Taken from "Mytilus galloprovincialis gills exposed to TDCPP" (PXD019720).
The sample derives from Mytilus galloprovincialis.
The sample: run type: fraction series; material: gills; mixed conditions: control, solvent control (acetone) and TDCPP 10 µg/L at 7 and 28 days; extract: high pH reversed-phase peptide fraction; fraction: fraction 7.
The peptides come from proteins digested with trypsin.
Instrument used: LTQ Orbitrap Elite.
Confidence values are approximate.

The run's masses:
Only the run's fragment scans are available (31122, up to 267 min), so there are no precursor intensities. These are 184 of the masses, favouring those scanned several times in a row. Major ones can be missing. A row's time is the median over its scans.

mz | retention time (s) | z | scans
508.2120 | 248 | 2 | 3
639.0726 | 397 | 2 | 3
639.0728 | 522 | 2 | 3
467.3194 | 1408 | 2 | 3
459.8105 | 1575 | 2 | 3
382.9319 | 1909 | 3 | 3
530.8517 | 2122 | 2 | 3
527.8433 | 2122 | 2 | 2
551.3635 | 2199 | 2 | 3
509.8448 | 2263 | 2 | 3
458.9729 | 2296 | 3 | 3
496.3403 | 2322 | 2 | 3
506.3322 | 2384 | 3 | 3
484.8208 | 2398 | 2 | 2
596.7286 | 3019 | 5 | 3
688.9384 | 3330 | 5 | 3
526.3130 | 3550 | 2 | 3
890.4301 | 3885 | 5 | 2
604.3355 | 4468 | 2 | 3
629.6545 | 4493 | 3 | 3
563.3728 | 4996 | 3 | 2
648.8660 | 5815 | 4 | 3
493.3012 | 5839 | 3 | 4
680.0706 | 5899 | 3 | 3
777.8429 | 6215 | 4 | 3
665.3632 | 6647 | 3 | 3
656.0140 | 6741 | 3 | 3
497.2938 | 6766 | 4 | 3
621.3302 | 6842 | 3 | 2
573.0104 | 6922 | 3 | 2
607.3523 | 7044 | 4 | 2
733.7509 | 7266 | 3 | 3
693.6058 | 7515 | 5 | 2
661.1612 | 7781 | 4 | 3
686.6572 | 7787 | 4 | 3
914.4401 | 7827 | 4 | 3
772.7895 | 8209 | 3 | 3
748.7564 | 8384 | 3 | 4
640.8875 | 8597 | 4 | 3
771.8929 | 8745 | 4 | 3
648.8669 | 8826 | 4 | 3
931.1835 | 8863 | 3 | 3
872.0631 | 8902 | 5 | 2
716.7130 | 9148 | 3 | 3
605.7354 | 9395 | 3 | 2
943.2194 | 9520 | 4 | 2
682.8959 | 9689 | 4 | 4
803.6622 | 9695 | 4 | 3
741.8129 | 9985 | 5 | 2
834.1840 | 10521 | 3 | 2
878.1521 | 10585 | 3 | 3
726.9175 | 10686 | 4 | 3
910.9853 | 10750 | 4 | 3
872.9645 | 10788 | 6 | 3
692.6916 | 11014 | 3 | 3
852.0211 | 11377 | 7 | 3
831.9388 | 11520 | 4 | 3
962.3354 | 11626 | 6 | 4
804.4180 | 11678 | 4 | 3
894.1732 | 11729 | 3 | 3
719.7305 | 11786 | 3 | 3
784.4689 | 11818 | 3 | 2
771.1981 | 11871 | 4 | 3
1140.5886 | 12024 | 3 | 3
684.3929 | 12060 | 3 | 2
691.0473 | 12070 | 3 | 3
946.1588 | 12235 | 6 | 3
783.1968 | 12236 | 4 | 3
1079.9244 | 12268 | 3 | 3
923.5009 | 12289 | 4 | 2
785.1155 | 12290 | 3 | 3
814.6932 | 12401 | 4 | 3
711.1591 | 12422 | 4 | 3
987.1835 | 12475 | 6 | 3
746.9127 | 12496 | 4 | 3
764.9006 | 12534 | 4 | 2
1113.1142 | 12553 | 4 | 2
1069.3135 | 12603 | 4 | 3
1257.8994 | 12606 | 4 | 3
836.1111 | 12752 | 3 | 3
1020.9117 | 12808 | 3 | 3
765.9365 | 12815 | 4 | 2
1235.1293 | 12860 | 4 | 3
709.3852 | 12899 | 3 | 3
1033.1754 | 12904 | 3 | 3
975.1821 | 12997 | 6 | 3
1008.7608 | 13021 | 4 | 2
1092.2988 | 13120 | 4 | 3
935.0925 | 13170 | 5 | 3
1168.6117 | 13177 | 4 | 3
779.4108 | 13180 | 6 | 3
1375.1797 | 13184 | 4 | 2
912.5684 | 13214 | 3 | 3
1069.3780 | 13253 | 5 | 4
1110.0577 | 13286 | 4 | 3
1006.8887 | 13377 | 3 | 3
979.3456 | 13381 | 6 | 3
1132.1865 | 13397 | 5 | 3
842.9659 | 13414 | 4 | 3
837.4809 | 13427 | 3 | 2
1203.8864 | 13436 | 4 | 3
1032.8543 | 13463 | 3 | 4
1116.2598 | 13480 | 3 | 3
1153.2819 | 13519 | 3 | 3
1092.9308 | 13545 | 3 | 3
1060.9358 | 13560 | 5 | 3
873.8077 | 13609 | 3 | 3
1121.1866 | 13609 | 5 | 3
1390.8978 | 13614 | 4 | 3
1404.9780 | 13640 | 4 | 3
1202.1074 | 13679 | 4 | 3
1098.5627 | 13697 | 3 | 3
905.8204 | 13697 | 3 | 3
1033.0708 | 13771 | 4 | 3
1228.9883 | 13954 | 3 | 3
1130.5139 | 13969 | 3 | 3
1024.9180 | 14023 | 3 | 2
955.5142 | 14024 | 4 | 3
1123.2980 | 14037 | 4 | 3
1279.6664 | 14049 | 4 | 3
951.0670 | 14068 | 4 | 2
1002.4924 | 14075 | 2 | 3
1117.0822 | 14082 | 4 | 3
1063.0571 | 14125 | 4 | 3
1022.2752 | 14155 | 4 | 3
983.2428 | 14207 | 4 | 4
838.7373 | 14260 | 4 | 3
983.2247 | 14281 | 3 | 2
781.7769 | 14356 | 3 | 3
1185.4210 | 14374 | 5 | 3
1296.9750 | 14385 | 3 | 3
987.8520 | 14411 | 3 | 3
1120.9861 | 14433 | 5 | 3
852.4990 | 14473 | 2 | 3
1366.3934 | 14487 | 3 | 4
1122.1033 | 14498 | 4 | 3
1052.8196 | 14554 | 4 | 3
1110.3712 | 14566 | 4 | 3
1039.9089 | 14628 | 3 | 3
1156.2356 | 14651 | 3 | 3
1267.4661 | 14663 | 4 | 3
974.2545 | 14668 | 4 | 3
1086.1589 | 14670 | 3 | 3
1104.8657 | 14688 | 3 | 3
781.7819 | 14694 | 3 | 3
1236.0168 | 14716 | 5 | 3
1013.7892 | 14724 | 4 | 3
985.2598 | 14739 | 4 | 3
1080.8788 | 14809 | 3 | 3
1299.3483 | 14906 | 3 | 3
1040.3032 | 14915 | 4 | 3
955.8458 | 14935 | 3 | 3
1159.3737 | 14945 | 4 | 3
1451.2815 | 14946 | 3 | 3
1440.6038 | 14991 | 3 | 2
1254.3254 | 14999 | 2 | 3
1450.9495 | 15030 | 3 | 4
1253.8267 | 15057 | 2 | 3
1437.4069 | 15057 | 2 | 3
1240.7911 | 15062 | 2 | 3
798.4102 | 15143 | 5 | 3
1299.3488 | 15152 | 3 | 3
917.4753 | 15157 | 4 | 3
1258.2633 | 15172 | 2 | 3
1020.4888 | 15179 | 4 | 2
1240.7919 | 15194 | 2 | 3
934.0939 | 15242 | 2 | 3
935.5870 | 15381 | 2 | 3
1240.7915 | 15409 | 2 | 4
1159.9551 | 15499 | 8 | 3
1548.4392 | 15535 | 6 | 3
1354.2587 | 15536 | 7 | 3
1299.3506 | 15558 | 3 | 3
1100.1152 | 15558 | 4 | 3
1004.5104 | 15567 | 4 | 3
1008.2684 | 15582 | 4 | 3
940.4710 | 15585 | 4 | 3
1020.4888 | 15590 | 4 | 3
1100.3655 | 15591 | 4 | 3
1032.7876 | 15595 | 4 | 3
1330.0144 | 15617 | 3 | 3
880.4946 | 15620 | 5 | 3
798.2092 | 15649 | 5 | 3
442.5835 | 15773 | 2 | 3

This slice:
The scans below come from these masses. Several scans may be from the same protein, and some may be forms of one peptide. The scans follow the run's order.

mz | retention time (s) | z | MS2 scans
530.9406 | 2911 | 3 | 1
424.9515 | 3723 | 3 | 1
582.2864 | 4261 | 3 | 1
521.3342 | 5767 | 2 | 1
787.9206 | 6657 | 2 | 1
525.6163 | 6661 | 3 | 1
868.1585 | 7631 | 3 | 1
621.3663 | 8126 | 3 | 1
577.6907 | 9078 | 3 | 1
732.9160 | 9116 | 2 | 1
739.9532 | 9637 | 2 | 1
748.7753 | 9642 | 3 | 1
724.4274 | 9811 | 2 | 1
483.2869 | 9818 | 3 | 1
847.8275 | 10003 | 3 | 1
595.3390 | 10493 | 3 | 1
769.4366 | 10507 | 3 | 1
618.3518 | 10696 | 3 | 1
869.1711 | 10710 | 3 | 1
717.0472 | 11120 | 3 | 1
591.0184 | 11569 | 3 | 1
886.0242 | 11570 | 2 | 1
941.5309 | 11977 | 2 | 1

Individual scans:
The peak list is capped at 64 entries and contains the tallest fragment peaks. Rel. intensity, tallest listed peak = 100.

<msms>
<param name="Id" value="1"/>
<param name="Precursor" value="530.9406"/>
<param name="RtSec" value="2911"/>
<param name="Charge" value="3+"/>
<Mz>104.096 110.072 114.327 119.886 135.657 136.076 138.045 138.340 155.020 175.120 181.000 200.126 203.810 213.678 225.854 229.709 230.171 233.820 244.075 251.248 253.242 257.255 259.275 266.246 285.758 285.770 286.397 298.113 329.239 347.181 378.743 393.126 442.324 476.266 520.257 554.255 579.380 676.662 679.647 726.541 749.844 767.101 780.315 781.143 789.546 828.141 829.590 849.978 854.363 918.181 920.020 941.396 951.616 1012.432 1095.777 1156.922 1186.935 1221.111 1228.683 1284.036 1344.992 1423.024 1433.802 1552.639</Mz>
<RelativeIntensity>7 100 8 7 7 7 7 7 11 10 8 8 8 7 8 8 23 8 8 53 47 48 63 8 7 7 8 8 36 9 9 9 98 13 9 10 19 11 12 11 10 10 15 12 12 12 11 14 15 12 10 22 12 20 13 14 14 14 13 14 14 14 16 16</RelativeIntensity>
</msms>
Match: [TMT6plex]-VIHASGQDESYR
P(correct): 99%
Protein: Centrosomal protein CEP104 (MGAL_10B007282, A0A8B6DDN5)
What each peak is: y1 (175.120) | y4 (554.255) | y7 (854.363) | y8 (941.396) | y9 (1012.432) | b1 (329.239) | b2 (442.324) | b3 (579.380) | y6-NH3 (780.315) | immonium H (110.072) | immonium Y (136.076) | intact tag (230.171)

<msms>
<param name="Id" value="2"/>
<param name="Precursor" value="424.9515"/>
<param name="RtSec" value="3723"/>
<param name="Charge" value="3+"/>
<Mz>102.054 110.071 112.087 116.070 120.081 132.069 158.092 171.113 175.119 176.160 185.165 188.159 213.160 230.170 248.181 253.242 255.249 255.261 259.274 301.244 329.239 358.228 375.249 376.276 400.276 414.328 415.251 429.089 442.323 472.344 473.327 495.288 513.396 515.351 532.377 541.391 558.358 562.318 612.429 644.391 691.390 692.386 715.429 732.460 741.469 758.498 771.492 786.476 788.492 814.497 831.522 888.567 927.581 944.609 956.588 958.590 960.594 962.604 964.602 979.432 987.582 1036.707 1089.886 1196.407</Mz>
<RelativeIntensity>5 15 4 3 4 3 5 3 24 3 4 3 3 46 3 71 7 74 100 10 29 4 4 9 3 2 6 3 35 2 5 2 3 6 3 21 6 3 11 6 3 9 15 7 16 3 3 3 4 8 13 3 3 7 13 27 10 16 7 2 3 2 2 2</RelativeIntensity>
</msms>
Match: [TMT6plex]-VIVAEK[TMT6plex]R
P(correct): 99%
Protein: Dynein heavy chain, axonemal (MGAL_10B002920, A0A8B6BVQ6)
What each peak is: y1 (175.119) | y2 (532.377) | y4 (732.460) | y5 (831.522) | y6 (944.609) | b1 (329.239) | b2 (442.323) | b3 (541.391) | b4 (612.429) | b5 (741.469) | y1-NH3 (158.092) | y2-NH3 (515.351) | y3-NH3 (644.391) | y4-NH3 (715.429) | y5-NH3 (814.497) | y6-NH3 (927.581) | a1 (301.244) | a2 (414.328) | a3 (513.396) | immonium E (102.054) | immonium R-NH3 (112.087) | intact tag (230.170)

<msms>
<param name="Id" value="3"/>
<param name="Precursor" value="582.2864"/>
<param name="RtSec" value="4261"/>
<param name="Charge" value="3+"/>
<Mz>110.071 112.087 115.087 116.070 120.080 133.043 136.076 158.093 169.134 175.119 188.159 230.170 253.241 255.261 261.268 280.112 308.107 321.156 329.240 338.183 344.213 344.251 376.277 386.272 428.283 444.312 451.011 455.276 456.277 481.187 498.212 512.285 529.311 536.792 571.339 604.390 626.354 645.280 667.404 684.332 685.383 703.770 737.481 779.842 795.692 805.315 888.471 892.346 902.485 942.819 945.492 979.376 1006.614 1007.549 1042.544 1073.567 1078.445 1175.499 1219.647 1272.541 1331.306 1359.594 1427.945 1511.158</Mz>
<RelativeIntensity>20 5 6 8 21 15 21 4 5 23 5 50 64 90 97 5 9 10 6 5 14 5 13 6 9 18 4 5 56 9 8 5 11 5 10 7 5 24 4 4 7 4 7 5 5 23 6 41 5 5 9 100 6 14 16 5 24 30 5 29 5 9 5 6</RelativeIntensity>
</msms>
Match: [TMT6plex]-RSPPVSSC[Carbamidomethyl]FC[Carbamidomethyl]YR
P(correct): 99%
Protein: Uncharacterized protein (MGAL_10B092055, A0A8B6EYA9)
What each peak is: y1 (175.119) | y2 (338.183) | y3 (498.212) | y4 (645.280) | y5 (805.315) | y6 (892.346) | y7 (979.376) | y8 (1078.445) | y9 (1175.499) | y10 (1272.541) | y11 (1359.594) | b1 (386.272) | b4 (667.404) | y1-NH3 (158.093) | y2-NH3 (321.156) | y3-NH3 (481.187) | b2-NH3 (456.277) | internal C[Carbamidomethyl]F-CO (280.112) | internal C[Carbamidomethyl]F (308.107) | immonium R-NH3 (112.087) | immonium F (120.080) | immonium C(cam) (133.043) | immonium Y (136.076) | intact tag (230.170)

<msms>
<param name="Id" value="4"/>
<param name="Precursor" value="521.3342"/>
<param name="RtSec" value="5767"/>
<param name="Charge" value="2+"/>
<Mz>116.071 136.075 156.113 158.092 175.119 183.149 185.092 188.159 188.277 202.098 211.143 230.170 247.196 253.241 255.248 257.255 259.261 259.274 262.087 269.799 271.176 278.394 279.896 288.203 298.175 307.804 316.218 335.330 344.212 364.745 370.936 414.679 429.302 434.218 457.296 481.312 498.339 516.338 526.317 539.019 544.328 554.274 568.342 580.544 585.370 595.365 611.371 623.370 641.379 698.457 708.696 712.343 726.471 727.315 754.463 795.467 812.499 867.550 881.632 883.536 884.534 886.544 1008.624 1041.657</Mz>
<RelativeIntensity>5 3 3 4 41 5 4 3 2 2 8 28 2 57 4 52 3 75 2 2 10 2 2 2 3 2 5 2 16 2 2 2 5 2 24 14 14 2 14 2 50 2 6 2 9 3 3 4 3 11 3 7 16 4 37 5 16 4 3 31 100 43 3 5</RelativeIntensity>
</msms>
Match: [TMT6plex]-NISPLIR
P(correct): 85%
Protein: ATP synthase F(0) complex subunit e, mitochondrial (MGAL_10B020123, A0A8B6H2X2)
What each peak is: y1 (175.119) | y2 (288.203) | y4 (498.339) | y5 (585.370) | y6 (698.457) | b1 (344.212) | b2 (457.296) | b3 (544.328) | b4 (641.379) | b5 (754.463) | b6 (867.550) | y1-NH3 (158.092) | y2-NH3 (271.176) | y4-NH3 (481.312) | y5-NH3 (568.342) | b3-H2O (526.317) | b4-H2O (623.370) | a1 (316.218) | a2 (429.302) | a3 (516.338) | a5 (726.471) | p (1041.657) | internal ISP (298.175) | intact tag (230.170)

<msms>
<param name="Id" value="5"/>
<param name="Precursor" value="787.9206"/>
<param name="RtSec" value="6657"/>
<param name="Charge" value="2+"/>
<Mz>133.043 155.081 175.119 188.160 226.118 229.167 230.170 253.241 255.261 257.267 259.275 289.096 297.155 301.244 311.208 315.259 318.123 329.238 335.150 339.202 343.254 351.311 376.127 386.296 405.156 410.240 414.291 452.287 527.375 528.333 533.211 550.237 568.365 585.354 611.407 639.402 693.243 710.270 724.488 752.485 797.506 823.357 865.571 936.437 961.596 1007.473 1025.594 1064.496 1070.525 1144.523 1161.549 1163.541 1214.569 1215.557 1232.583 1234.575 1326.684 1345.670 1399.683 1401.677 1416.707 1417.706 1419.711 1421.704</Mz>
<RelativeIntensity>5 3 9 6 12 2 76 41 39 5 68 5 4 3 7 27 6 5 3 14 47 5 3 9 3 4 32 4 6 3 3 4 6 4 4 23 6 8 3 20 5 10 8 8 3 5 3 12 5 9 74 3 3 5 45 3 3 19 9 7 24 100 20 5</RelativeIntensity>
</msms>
Match: [TMT6plex]-LAPGAIIC[Carbamidomethyl]QSC[Carbamidomethyl]R
P(correct): 99%
Protein: Uncharacterized protein (MGAL_10B009204, A0A8B6ENC1)
What each peak is: y1 (175.119) | y2 (335.150) | y4 (550.237) | y5 (710.270) | y6 (823.357) | y7 (936.437) | y8 (1007.473) | y9 (1064.496) | y10 (1161.549) | y11 (1232.583) | b1 (343.254) | b2 (414.291) | b4 (568.365) | b5 (639.402) | b6 (752.485) | b7 (865.571) | b8 (1025.594) | y2-NH3 (318.123) | y3-NH3 (405.156) | y4-NH3 (533.211) | y5-NH3 (693.243) | y10-NH3 (1144.523) | y11-H2O (1214.569) | y11-NH3 (1215.557) | a1 (315.259) | a2 (386.296) | a5 (611.407) | a6 (724.488) | internal PG (155.081) | internal APG (226.118) | internal C[Carbamidomethyl]Q (289.096) | internal APGA (297.155) | internal PGAI (339.202) | internal C[Carbamidomethyl]QS (376.127) | internal PGAII (452.287) | immonium C(cam) (133.043) | intact tag (230.170)

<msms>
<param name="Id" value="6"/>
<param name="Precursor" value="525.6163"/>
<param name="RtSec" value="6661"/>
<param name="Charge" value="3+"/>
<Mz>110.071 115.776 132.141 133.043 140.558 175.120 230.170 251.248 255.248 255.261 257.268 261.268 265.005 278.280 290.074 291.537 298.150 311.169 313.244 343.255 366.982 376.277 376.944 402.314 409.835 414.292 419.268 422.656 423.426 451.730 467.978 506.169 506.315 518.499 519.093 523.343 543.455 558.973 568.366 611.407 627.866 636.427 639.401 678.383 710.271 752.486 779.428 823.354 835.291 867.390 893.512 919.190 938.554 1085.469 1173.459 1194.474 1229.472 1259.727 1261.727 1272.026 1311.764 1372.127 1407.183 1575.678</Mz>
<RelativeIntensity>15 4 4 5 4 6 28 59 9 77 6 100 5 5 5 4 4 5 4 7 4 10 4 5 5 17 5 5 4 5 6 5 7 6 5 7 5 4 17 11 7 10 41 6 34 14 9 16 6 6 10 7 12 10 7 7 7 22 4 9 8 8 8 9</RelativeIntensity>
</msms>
Same neutral mass as scan 5, at another charge and at about the same time. Recurring here: that scan's b1, b2, b4, b5, b6, y1, y5 and y6.
Match: [TMT6plex]-LAPGAIIC[Carbamidomethyl]QSC[Carbamidomethyl]R
P(correct): 99%
Protein: Uncharacterized protein (MGAL_10B009204, A0A8B6ENC1)
What each peak is: y1 (175.120) | y5 (710.271) | y6 (823.354) | b1 (343.255) | b2 (414.292) | b4 (568.366) | b5 (639.401) | b6 (752.486) | a5 (611.407) | immonium C(cam) (133.043) | intact tag (230.170)

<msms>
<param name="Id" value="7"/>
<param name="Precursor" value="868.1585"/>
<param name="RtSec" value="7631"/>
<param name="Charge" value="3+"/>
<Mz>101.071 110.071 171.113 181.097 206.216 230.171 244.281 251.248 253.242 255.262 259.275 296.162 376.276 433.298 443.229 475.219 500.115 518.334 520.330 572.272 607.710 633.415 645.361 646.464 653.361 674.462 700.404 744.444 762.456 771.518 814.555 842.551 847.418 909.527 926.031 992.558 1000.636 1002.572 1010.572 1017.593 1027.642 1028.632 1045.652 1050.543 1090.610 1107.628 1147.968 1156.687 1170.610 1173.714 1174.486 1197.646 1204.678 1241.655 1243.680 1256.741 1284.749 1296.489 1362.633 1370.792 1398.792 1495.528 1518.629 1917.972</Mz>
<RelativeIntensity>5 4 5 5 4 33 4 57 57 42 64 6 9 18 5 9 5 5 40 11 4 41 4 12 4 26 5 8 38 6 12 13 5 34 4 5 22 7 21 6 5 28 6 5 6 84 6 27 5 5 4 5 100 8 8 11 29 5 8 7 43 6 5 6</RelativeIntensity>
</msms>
Match: [TMT6plex]-SK[TMT6plex]PAWQQNPPTFELSGK[TMT6plex]
P(correct): 99%
Protein: Dynein heavy chain, axonemal (MGAL_10B002920, A0A8B6BVQ6)
What each peak is: y1 (376.276) | y2 (433.298) | y3 (520.330) | y4 (633.415) | y5 (762.456) | y6 (909.527) | y7 (1010.572) | y8 (1107.628) | y9 (1204.678) | b2 (674.462) | b3 (771.518) | b4 (842.551) | b5 (1028.632) | b6 (1156.687) | b7 (1284.749) | b8 (1398.792) | y5-H2O (744.444) | y7-H2O (992.558) | y8-NH3 (1090.610) | a2 (646.464) | a4 (814.555) | a5 (1000.636) | a8 (1370.792) | internal PPT (296.162) | internal PPTF (443.229) | internal PTFE (475.219) | internal PPTFE (572.272) | immonium Q (101.071) | intact tag (230.171)

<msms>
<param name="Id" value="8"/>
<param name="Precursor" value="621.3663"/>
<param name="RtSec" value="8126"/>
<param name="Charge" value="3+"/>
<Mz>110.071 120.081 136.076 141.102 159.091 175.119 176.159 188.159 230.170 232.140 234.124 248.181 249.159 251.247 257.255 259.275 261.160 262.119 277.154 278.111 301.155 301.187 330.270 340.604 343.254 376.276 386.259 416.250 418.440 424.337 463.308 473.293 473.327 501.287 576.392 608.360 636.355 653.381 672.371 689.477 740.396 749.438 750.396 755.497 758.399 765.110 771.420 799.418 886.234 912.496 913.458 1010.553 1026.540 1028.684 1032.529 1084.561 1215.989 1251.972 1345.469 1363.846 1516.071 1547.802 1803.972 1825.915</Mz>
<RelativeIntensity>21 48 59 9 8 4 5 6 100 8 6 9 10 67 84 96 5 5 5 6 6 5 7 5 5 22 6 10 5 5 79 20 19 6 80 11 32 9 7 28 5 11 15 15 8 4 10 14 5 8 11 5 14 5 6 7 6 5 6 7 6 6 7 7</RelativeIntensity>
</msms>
Match: IYDK[TMT6plex]YNFLISK[TMT6plex]
P(correct): 99%
Protein: Dynein heavy chain, axonemal (MGAL_10B002920, A0A8B6BVQ6)
What each peak is: y1 (376.276) | y2 (463.308) | y3 (576.392) | y4 (689.477) | b2 (277.154) | b4 (749.438) | b5 (912.496) | b6 (1026.540) | a2 (249.159) | internal YDK[TMT6plex] (636.355) | internal DK[TMT6plex]YN (750.396) | internal YDK[TMT6plex]Y (799.418) | immonium F (120.081) | immonium Y (136.076) | intact tag (230.170)

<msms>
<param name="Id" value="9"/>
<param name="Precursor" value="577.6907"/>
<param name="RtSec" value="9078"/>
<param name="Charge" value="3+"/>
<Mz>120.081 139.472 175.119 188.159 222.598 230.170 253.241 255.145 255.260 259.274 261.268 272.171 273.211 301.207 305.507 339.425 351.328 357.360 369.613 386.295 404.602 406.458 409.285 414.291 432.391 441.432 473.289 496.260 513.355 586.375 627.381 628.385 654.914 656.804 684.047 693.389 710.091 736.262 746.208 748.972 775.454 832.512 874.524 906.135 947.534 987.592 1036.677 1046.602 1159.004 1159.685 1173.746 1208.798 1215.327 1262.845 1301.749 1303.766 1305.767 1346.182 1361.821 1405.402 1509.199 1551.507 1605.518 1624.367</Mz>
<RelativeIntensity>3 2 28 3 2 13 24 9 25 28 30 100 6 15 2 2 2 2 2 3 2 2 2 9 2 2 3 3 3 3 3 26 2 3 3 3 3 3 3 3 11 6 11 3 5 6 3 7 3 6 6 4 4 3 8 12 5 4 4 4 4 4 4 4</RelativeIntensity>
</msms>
Match: [TMT6plex]-AIVDFVLK[TMT6plex]DPR
P(correct): 99%
Protein: Dynein heavy chain, axonemal (MGAL_10B002920, A0A8B6BVQ6)
What each peak is: y1 (175.119) | y2 (272.171) | b1 (301.207) | b2 (414.291) | b3 (513.355) | b4 (628.385) | b5 (775.454) | b6 (874.524) | y2-NH3 (255.145) | a1 (273.211) | a2 (386.295) | internal K[TMT6plex]D (473.289) | internal LK[TMT6plex]D (586.375) | immonium F (120.081) | intact tag (230.170)

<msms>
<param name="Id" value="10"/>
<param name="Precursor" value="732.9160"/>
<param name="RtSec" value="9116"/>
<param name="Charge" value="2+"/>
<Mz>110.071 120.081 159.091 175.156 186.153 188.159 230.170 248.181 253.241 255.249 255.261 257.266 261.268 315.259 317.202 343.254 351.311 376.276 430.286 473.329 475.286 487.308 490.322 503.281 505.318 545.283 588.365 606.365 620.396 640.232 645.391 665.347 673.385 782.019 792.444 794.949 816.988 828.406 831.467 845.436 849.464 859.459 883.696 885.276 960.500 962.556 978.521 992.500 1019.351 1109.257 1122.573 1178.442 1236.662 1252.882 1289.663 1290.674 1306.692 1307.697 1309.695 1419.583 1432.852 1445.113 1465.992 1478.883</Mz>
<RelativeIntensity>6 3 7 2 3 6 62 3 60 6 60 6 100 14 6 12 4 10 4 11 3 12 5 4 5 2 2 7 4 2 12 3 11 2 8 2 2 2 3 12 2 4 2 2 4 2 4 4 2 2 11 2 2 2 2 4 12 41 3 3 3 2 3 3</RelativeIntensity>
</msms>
Match: [TMT6plex]-SWLNDFPK[TMT6plex]
P(correct): 90%
Protein: Dynein heavy chain, axonemal (MGAL_10B002920, A0A8B6BVQ6)
What each peak is: y1 (376.276) | y2 (473.329) | y3 (620.396) | y5 (849.464) | y6 (962.556) | b1 (317.202) | b2 (503.281) | b5 (845.436) | b6 (992.500) | b5-NH3 (828.406) | a2 (475.286) | a3 (588.365) | immonium F (120.081) | immonium W (159.091) | intact tag (230.170)

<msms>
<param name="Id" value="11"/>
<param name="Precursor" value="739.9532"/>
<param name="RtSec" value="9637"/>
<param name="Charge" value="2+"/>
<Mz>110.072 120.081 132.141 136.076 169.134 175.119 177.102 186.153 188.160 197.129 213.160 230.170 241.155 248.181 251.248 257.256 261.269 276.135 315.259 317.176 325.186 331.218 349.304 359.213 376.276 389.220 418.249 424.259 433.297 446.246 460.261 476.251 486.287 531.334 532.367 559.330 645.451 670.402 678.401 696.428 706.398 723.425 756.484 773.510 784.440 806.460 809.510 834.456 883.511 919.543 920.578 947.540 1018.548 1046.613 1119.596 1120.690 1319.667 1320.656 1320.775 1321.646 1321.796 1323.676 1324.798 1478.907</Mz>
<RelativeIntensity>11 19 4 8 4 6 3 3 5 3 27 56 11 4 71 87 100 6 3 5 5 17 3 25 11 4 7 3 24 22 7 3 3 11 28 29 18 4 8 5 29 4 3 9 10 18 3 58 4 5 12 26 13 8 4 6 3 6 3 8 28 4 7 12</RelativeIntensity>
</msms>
Match: [TMT6plex]-ESLFQIVGK[TMT6plex]
P(correct): 99%
Protein: Peptidase S54 rhomboid domain-containing protein (MGAL_10B089601, A0A8B6CKT6)
What each peak is: y1 (376.276) | y2 (433.297) | y3 (532.367) | y4 (645.451) | y5 (773.510) | y6 (920.578) | y8 (1120.690) | b1 (359.213) | b2 (446.246) | b3 (559.330) | b4 (706.398) | b5 (834.456) | b6 (947.540) | b7 (1046.613) | y5-NH3 (756.484) | a1 (331.218) | a2 (418.249) | a3 (531.334) | a4 (678.401) | a5 (806.460) | a6 (919.543) | p (1478.907) | internal LFQ (389.220) | internal SLFQ (476.251) | immonium F (120.081) | intact tag (230.170)
Further peaks fit a co-eluting peptide: [TMT6plex]-ETPINVFSWR, 2+, precursor 739.40. Ions: y1 (175.119) | b2 (460.261) | b4 (670.402) | b5 (784.440) | b6 (883.511) | y8 (1018.548) | y9 (1119.596)

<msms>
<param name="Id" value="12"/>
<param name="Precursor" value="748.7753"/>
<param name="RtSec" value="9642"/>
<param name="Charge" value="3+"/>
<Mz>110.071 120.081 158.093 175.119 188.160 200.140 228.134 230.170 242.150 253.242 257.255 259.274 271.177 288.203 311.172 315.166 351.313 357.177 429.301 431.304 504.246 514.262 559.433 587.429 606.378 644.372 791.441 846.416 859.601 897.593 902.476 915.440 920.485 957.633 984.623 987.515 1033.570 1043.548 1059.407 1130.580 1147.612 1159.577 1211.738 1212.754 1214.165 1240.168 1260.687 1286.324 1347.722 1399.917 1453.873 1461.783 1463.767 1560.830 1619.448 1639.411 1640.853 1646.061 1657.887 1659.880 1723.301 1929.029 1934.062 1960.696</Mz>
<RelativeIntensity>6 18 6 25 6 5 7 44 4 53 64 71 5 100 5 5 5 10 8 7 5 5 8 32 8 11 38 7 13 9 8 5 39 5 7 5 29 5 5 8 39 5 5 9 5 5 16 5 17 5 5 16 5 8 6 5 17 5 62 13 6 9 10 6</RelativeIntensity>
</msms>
Match: [TMT6plex]-K[TMT6plex]PVNSLNLEFLQDIR
P(correct): 99%
Protein: Enoyl-CoA delta isomerase 1, mitochondrial (MGAL_10B027626, A0A8B6DKX6)
What each peak is: y1 (175.119) | y2 (288.203) | y5 (644.372) | y6 (791.441) | y7 (920.485) | y8 (1033.570) | y9 (1147.612) | y10 (1260.687) | y11 (1347.722) | y12 (1461.783) | y13 (1560.830) | y14 (1657.887) | b1 (587.429) | b4 (897.593) | b5 (984.623) | b7 (1211.738) | b7²⁺ (606.378) | b9 (1453.873) | y1-NH3 (158.093) | y2-NH3 (271.177) | y4-NH3 (514.262) | y7-H2O (902.476) | y9-NH3 (1130.580) | y14-NH3 (1640.853) | a1 (559.433) | internal LN-CO (200.140) | internal LN (228.134) | internal LQ (242.150) | internal PVN (311.172) | internal NSL (315.166) | internal NLE (357.177) | internal NLEF (504.246) | immonium F (120.081) | intact tag (230.170)

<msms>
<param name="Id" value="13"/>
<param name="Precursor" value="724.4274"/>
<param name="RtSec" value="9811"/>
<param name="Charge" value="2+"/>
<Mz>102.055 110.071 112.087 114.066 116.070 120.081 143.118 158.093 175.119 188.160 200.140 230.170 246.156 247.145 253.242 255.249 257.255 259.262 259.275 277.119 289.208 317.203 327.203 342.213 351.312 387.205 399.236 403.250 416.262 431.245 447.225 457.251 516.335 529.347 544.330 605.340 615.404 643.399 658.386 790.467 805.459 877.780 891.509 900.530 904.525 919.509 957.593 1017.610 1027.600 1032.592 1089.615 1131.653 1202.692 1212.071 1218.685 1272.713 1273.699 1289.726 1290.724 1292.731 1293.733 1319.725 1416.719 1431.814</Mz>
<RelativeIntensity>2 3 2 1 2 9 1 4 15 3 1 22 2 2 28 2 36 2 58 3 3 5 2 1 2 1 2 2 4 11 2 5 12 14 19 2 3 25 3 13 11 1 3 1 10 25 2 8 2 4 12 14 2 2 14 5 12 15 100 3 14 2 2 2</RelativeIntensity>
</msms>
Match: [TMT6plex]-SNLVFELGLAR
P(correct): 99%
Protein: Uncharacterized protein (MGAL_10B009204, A0A8B6ENC1)
What each peak is: y1 (175.119) | y2 (246.156) | y4 (416.262) | y5 (529.347) | y6 (658.386) | y7 (805.459) | y8 (904.525) | y9 (1017.610) | y10 (1131.653) | b1 (317.203) | b2 (431.245) | b3 (544.330) | b4 (643.399) | b5 (790.467) | b6 (919.509) | b7 (1032.592) | b8 (1089.615) | b9 (1202.692) | y1-NH3 (158.093) | y3-NH3 (342.213) | y4-NH3 (399.236) | a1 (289.208) | a2 (403.250) | a3 (516.335) | a4 (615.404) | a6 (891.509) | internal NLV (327.203) | internal FELG (447.225) | immonium E (102.055) | immonium R-NH3 (112.087) | immonium F (120.081) | intact tag (230.170)

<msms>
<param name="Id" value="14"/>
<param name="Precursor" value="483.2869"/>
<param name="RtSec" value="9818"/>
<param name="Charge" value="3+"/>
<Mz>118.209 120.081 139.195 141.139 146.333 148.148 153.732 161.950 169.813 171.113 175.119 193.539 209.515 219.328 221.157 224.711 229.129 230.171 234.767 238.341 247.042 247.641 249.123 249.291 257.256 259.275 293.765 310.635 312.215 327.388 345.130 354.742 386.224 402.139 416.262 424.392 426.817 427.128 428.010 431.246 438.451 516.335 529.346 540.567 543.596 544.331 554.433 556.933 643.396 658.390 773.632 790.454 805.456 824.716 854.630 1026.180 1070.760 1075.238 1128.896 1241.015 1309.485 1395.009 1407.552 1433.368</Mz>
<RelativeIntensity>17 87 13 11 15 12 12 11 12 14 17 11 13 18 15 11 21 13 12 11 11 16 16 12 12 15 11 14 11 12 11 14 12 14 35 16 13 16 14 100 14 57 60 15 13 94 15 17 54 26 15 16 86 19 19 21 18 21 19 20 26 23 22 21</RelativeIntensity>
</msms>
Same neutral mass as scan 13, at another charge and at about the same time. The peaks in common include scan 13's b2, b3, b4, y1, y4, y5, y6 and y7.
Match: [TMT6plex]-SNLVFELGLAR
P(correct): 99%
Protein: Uncharacterized protein (MGAL_10B009204, A0A8B6ENC1)
What each peak is: y1 (175.119) | y4 (416.262) | y5 (529.346) | y6 (658.390) | y7 (805.456) | b2 (431.246) | b3 (544.331) | b4 (643.396) | y2-NH3 (229.129) | a3 (516.335) | internal LG (171.113) | immonium F (120.081) | intact tag (230.171)

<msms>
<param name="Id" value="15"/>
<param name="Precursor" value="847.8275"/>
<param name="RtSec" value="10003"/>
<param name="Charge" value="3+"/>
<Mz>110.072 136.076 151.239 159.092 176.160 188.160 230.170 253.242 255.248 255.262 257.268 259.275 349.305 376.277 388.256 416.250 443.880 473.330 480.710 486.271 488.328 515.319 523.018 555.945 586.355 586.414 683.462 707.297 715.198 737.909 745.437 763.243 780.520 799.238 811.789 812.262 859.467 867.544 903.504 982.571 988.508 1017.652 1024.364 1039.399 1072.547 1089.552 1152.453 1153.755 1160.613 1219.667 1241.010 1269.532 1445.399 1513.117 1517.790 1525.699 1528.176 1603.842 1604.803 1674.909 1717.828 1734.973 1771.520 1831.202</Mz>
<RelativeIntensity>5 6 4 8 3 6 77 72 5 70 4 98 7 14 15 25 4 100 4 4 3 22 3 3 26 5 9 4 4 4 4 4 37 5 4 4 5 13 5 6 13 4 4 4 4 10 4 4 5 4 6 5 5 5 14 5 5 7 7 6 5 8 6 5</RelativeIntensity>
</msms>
Match: [TMT6plex]-WVAWSETIK[TMT6plex]DSPPIPK[TMT6plex]
P(correct): 99%
Protein: Dynein heavy chain, axonemal (MGAL_10B002920, A0A8B6BVQ6)
What each peak is: y1 (376.277) | y2 (473.330) | y3 (586.414) | y4 (683.462) | y5 (780.520) | y6 (867.544) | y7 (982.571) | b1 (416.250) | b2 (515.319) | b3 (586.355) | b5 (859.467) | b6 (988.508) | b7 (1089.552) | b10 (1674.909) | a1 (388.256) | immonium W (159.092) | intact tag (230.170)

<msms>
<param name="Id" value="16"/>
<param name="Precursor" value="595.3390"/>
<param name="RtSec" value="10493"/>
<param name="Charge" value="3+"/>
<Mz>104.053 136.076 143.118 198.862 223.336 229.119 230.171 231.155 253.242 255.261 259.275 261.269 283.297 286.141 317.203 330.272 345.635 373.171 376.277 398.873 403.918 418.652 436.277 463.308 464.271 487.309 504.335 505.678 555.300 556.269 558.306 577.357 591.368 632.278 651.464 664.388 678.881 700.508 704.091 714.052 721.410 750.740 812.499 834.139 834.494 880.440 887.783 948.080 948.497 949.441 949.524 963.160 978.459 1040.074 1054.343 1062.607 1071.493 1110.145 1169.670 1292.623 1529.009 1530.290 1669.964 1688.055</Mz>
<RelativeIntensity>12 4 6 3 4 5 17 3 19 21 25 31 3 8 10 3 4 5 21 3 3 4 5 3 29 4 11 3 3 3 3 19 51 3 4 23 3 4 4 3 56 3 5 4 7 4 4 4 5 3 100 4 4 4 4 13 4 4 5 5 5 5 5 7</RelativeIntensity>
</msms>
Match: [TMT6plex]-SFISGLDLMSQK[TMT6plex]
P(correct): 99%
Protein: Dynein heavy chain, axonemal (MGAL_10B002920, A0A8B6BVQ6)
What each peak is: y1 (376.277) | y2 (504.335) | y3 (591.368) | b1 (317.203) | b2 (464.271) | b3 (577.357) | b4 (664.388) | b5 (721.410) | b6 (834.494) | b7 (949.524) | b8 (1062.607) | y2-NH3 (487.309) | a2 (436.277) | internal LD (229.119) | internal GLD (286.141) | internal SGLD (373.171) | immonium M (104.053) | intact tag (230.171)

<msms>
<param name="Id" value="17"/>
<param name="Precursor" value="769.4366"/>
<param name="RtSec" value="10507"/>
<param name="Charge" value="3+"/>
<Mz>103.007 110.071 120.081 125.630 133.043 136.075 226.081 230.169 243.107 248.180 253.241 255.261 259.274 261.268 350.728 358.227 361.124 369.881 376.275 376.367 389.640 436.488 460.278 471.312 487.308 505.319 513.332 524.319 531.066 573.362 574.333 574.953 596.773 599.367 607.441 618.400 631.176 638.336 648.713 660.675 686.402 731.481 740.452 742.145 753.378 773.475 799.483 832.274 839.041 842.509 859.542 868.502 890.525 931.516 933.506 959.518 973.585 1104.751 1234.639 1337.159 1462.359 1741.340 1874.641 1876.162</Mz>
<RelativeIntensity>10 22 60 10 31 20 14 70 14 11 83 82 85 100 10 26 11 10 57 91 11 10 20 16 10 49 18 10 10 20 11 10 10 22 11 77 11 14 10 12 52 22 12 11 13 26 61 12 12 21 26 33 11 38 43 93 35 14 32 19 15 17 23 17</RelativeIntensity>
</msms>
Match: [TMT6plex]-QIQSLC[Carbamidomethyl]FQVNQIIEK[TMT6plex]
P(correct): 99%
Protein: COP9 signalosome complex subunit 4 (MGAL_10B001516, A0A8B6CLS4)
What each peak is: y1 (376.275) | y2 (505.319) | y3 (618.400) | y4 (731.481) | y5 (859.542) | y6 (973.585) | b1 (358.227) | b2 (471.312) | b3 (599.367) | b4 (686.402) | b5 (799.483) | b6 (959.518) | b8 (1234.639) | y2-H2O (487.308) | y5-NH3 (842.509) | a6 (931.516) | immonium F (120.081) | immonium C(cam) (133.043) | intact tag (230.169)

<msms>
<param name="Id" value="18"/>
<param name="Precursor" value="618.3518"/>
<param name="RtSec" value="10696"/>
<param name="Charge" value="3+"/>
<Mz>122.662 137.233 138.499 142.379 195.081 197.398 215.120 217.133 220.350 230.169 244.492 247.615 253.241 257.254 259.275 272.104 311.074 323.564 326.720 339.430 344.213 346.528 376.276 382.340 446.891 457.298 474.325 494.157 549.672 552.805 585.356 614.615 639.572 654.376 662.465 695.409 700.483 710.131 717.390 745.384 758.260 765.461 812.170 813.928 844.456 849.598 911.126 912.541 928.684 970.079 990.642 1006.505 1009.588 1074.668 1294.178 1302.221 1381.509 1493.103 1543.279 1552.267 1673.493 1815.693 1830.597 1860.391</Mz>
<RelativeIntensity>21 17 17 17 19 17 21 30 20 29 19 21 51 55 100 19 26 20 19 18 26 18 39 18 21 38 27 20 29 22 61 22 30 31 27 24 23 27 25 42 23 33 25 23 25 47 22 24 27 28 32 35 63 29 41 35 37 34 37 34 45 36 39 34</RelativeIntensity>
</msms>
Match: [TMT6plex]-NLQC[Carbamidomethyl]VPFFLEK[TMT6plex]
P(correct): 99%
Protein: Dynein heavy chain, axonemal (MGAL_10B002920, A0A8B6BVQ6)
What each peak is: y1 (376.276) | y4 (765.461) | y5 (912.541) | y6 (1009.588) | b1 (344.213) | b2 (457.298) | b3 (585.356) | b4 (745.384) | b5 (844.456) | a4 (717.390) | intact tag (230.169)

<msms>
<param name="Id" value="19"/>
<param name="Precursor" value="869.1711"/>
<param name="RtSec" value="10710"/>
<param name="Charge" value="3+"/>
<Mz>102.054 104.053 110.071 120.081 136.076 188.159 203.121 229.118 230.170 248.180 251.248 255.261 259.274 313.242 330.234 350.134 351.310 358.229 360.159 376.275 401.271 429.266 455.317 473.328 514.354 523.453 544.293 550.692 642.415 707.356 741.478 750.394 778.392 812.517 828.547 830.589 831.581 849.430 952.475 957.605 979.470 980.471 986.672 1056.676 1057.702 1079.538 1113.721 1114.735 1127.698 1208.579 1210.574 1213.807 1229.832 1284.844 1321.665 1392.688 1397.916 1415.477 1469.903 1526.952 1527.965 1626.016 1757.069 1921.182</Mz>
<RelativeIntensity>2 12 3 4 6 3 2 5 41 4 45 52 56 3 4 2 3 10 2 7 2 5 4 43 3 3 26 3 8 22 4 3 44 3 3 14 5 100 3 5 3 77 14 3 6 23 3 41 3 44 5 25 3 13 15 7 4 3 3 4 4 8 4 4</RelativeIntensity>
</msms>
Match: [TMT6plex]-QADYAAMVELAVGAGVK[TMT6plex]PK[TMT6plex]
P(correct): 99%
Protein: ATP synthase F(0) complex subunit e, mitochondrial (MGAL_10B020123, A0A8B6H2X2)
What each peak is: y1 (376.275) | y2 (473.328) | y3 (830.589) | y5 (986.672) | y7 (1114.735) | y8 (1213.807) | y9 (1284.844) | y10 (1397.916) | y13 (1757.069) | b1 (358.229) | b2 (429.266) | b3 (544.293) | b4 (707.356) | b5 (778.392) | b6 (849.430) | b7 (980.471) | b8 (1079.538) | b9 (1208.579) | b10 (1321.665) | y2-H2O (455.317) | a1 (330.234) | a2 (401.271) | a5 (750.394) | a7 (952.475) | internal VE (229.118) | internal ADY (350.134) | internal MVE (360.159) | internal GVK[TMT6plex] (514.354) | immonium E (102.054) | immonium M (104.053) | immonium Y (136.076) | intact tag (230.170)

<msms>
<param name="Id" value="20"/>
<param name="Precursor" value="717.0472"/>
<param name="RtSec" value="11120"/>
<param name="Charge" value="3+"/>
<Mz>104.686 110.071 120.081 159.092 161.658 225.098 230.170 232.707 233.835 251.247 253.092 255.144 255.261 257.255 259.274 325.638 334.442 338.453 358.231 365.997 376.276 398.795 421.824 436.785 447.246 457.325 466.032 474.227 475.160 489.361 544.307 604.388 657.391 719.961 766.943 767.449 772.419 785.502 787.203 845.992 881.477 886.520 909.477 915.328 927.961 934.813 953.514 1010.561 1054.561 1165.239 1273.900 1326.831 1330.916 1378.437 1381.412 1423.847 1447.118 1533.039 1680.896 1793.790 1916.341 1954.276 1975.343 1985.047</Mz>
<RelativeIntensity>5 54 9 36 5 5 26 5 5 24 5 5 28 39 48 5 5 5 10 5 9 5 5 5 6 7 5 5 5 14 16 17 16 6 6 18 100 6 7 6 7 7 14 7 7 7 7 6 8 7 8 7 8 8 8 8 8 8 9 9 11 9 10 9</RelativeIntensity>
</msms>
Match: [TMT6plex]-QWLDHWTWYDLK[TMT6plex]
P(correct): 99%
Protein: Dynein heavy chain, axonemal (MGAL_10B002920, A0A8B6BVQ6)
What each peak is: y1 (376.276) | y2 (489.361) | y3 (604.388) | y4 (767.449) | b1 (358.231) | b2 (544.307) | b3 (657.391) | b4 (772.419) | b5 (909.477) | a5 (881.477) | internal DH-CO (225.098) | internal DH (253.092) | immonium H (110.071) | immonium W (159.092) | intact tag (230.170)

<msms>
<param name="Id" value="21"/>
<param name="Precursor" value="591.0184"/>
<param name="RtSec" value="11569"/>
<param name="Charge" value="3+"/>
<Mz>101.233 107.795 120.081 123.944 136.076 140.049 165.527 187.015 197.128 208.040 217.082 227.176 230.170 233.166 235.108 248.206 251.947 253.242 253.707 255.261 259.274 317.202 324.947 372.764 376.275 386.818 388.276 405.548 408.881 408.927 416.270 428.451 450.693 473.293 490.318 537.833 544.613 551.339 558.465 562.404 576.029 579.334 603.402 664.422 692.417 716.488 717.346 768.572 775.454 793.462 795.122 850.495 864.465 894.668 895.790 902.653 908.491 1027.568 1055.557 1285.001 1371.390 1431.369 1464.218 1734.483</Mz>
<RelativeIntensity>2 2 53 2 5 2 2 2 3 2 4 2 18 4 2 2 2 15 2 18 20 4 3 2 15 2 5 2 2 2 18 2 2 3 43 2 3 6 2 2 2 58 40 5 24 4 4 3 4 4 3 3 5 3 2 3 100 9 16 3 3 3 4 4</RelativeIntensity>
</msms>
Match: [TMT6plex]-SVYITDFLLNK[TMT6plex]
P(correct): 99%
Protein: Dynein heavy chain, axonemal (MGAL_10B002920, A0A8B6BVQ6)
What each peak is: y1 (376.275) | y2 (490.318) | y3 (603.402) | y4 (716.488) | b1 (317.202) | b2 (416.270) | b3 (579.334) | b4 (692.417) | b5 (793.462) | b6 (908.491) | b7 (1055.557) | y2-NH3 (473.293) | b5-H2O (775.454) | a2 (388.276) | a3 (551.339) | a4 (664.422) | a7 (1027.568) | internal TD (217.082) | internal LL (227.176) | immonium F (120.081) | immonium Y (136.076) | intact tag (230.170)

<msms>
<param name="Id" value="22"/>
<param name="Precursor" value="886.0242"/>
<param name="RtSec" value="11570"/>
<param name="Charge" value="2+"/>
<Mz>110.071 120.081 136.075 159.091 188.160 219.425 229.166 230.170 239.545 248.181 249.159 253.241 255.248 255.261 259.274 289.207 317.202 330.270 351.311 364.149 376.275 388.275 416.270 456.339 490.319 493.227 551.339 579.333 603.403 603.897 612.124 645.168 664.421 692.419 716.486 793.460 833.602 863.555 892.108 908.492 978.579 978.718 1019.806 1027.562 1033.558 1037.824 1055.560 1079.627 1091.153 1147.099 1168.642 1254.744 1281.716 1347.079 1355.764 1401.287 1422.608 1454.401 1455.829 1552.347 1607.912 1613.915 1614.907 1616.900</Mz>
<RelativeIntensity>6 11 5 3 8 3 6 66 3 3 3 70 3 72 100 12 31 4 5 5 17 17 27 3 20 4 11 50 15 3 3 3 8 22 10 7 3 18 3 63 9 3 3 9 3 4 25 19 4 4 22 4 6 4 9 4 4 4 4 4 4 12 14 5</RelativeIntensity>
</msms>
Same neutral mass as scan 21, in a different charge state and at about the same time. Shared peaks include scan 21's b4, b5, b6, b7, y1, y2, y3 and y4.
Match: [TMT6plex]-SVYITDFLLNK[TMT6plex]
P(correct): 99%
Protein: Dynein heavy chain, axonemal (MGAL_10B002920, A0A8B6BVQ6)
What each peak is: y1 (376.275) | y2 (490.319) | y3 (603.403) | y4 (716.486) | y5 (863.555) | y6 (978.579) | y7 (1079.627) | y9 (1355.764) | b1 (317.202) | b2 (416.270) | b3 (579.333) | b4 (692.419) | b5 (793.460) | b6 (908.492) | b7 (1055.560) | b8 (1168.642) | b9 (1281.716) | a1 (289.207) | a2 (388.275) | a3 (551.339) | a4 (664.421) | a7 (1027.562) | internal TDF (364.149) | internal YITD (493.227) | immonium F (120.081) | immonium Y (136.075) | intact tag (230.170)

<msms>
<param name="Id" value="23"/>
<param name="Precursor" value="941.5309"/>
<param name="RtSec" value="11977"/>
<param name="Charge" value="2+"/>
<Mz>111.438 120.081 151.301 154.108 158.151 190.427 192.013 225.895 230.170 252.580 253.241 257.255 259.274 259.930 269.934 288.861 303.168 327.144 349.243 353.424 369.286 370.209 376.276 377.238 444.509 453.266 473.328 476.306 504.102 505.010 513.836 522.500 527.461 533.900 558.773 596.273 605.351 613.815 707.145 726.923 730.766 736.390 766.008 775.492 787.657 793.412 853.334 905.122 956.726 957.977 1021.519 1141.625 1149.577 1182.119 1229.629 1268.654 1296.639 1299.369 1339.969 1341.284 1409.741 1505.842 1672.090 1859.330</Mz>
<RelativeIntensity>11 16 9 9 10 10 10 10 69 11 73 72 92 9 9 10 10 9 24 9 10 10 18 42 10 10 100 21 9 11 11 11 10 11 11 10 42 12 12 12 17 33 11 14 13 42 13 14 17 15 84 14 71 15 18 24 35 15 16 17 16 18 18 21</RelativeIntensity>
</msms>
Match: [TMT6plex]-FVEMGLDQFIPK[TMT6plex]
P(correct): 99%
Protein: Dynein heavy chain, axonemal (MGAL_10B002920, A0A8B6BVQ6)
What each peak is: y1 (376.276) | y2 (473.328) | y11 (1505.842) | b1 (377.238) | b2 (476.306) | b3 (605.351) | b4 (736.390) | b5 (793.412) | b7 (1021.519) | b8 (1149.577) | b9 (1296.639) | b10 (1409.741) | a1 (349.243) | a9 (1268.654) | immonium F (120.081) | intact tag (230.170)

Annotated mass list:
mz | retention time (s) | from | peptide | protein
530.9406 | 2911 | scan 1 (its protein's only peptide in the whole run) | [TMT6plex]-VIHASGQDESYR | Centrosomal protein CEP104 (A0A8B6DDN5) (rests on one peptide)
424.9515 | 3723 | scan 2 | [TMT6plex]-VIVAEK[TMT6plex]R | Dynein heavy chain, axonemal (A0A8B6BVQ6)
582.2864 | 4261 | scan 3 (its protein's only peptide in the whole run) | [TMT6plex]-RSPPVSSC[Carbamidomethyl]FC[Carbamidomethyl]YR | Uncharacterized protein (A0A8B6EYA9) (rests on one peptide)
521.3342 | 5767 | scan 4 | [TMT6plex]-NISPLIR | ATP synthase F(0) complex subunit e, mitochondrial (A0A8B6H2X2)
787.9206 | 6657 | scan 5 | [TMT6plex]-LAPGAIIC[Carbamidomethyl]QSC[Carbamidomethyl]R | Uncharacterized protein (A0A8B6ENC1)
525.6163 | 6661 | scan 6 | [TMT6plex]-LAPGAIIC[Carbamidomethyl]QSC[Carbamidomethyl]R | Uncharacterized protein (A0A8B6ENC1)
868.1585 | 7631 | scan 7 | [TMT6plex]-SK[TMT6plex]PAWQQNPPTFELSGK[TMT6plex] | Dynein heavy chain, axonemal (A0A8B6BVQ6)
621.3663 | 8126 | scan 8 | IYDK[TMT6plex]YNFLISK[TMT6plex] | Dynein heavy chain, axonemal (A0A8B6BVQ6)
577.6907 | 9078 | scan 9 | [TMT6plex]-AIVDFVLK[TMT6plex]DPR | Dynein heavy chain, axonemal (A0A8B6BVQ6)
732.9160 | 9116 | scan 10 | [TMT6plex]-SWLNDFPK[TMT6plex] | Dynein heavy chain, axonemal (A0A8B6BVQ6)
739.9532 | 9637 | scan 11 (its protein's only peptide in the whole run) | [TMT6plex]-ESLFQIVGK[TMT6plex] | Peptidase S54 rhomboid domain-containing protein (A0A8B6CKT6) (rests on one peptide)
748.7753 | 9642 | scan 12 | [TMT6plex]-K[TMT6plex]PVNSLNLEFLQDIR | Enoyl-CoA delta isomerase 1, mitochondrial (A0A8B6DKX6)
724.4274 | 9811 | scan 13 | [TMT6plex]-SNLVFELGLAR | Uncharacterized protein (A0A8B6ENC1)
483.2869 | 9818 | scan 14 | [TMT6plex]-SNLVFELGLAR | Uncharacterized protein (A0A8B6ENC1)
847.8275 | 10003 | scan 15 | [TMT6plex]-WVAWSETIK[TMT6plex]DSPPIPK[TMT6plex] | Dynein heavy chain, axonemal (A0A8B6BVQ6)
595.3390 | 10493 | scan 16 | [TMT6plex]-SFISGLDLMSQK[TMT6plex] | Dynein heavy chain, axonemal (A0A8B6BVQ6)
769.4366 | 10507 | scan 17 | [TMT6plex]-QIQSLC[Carbamidomethyl]FQVNQIIEK[TMT6plex] | COP9 signalosome complex subunit 4 (A0A8B6CLS4)
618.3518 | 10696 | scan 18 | [TMT6plex]-NLQC[Carbamidomethyl]VPFFLEK[TMT6plex] | Dynein heavy chain, axonemal (A0A8B6BVQ6)
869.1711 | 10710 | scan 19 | [TMT6plex]-QADYAAMVELAVGAGVK[TMT6plex]PK[TMT6plex] | ATP synthase F(0) complex subunit e, mitochondrial (A0A8B6H2X2)
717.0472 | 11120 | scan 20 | [TMT6plex]-QWLDHWTWYDLK[TMT6plex] | Dynein heavy chain, axonemal (A0A8B6BVQ6)
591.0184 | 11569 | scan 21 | [TMT6plex]-SVYITDFLLNK[TMT6plex] | Dynein heavy chain, axonemal (A0A8B6BVQ6)
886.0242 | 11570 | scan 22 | [TMT6plex]-SVYITDFLLNK[TMT6plex] | Dynein heavy chain, axonemal (A0A8B6BVQ6)
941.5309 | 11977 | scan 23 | [TMT6plex]-FVEMGLDQFIPK[TMT6plex] | Dynein heavy chain, axonemal (A0A8B6BVQ6)

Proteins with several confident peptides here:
- Scans 2, 7, 8, 9, 10, 15, 16, 18, 20, 21, 22 and 23: 11 peptides of Dynein heavy chain, axonemal (MGAL_10B002920, A0A8B6BVQ6). These scans cover residues 36-52, 212-222, 249-260, 482-492, 661-667, 867-878, 1572-1582, 1756-1763, 1917-1932, 1974-1984 and 2056-2067 of its 3340 residues.
- Scans 4 and 19: 2 peptides of ATP synthase F(0) complex subunit e, mitochondrial (MGAL_10B020123, A0A8B6H2X2). These scans cover residues 10-16 and 65-83 of its 97 residues.
- Scans 5, 6, 13 and 14: 2 peptides of Uncharacterized protein (MGAL_10B009204, A0A8B6ENC1). These scans cover residues 96-107 and 564-574 of its 691 residues.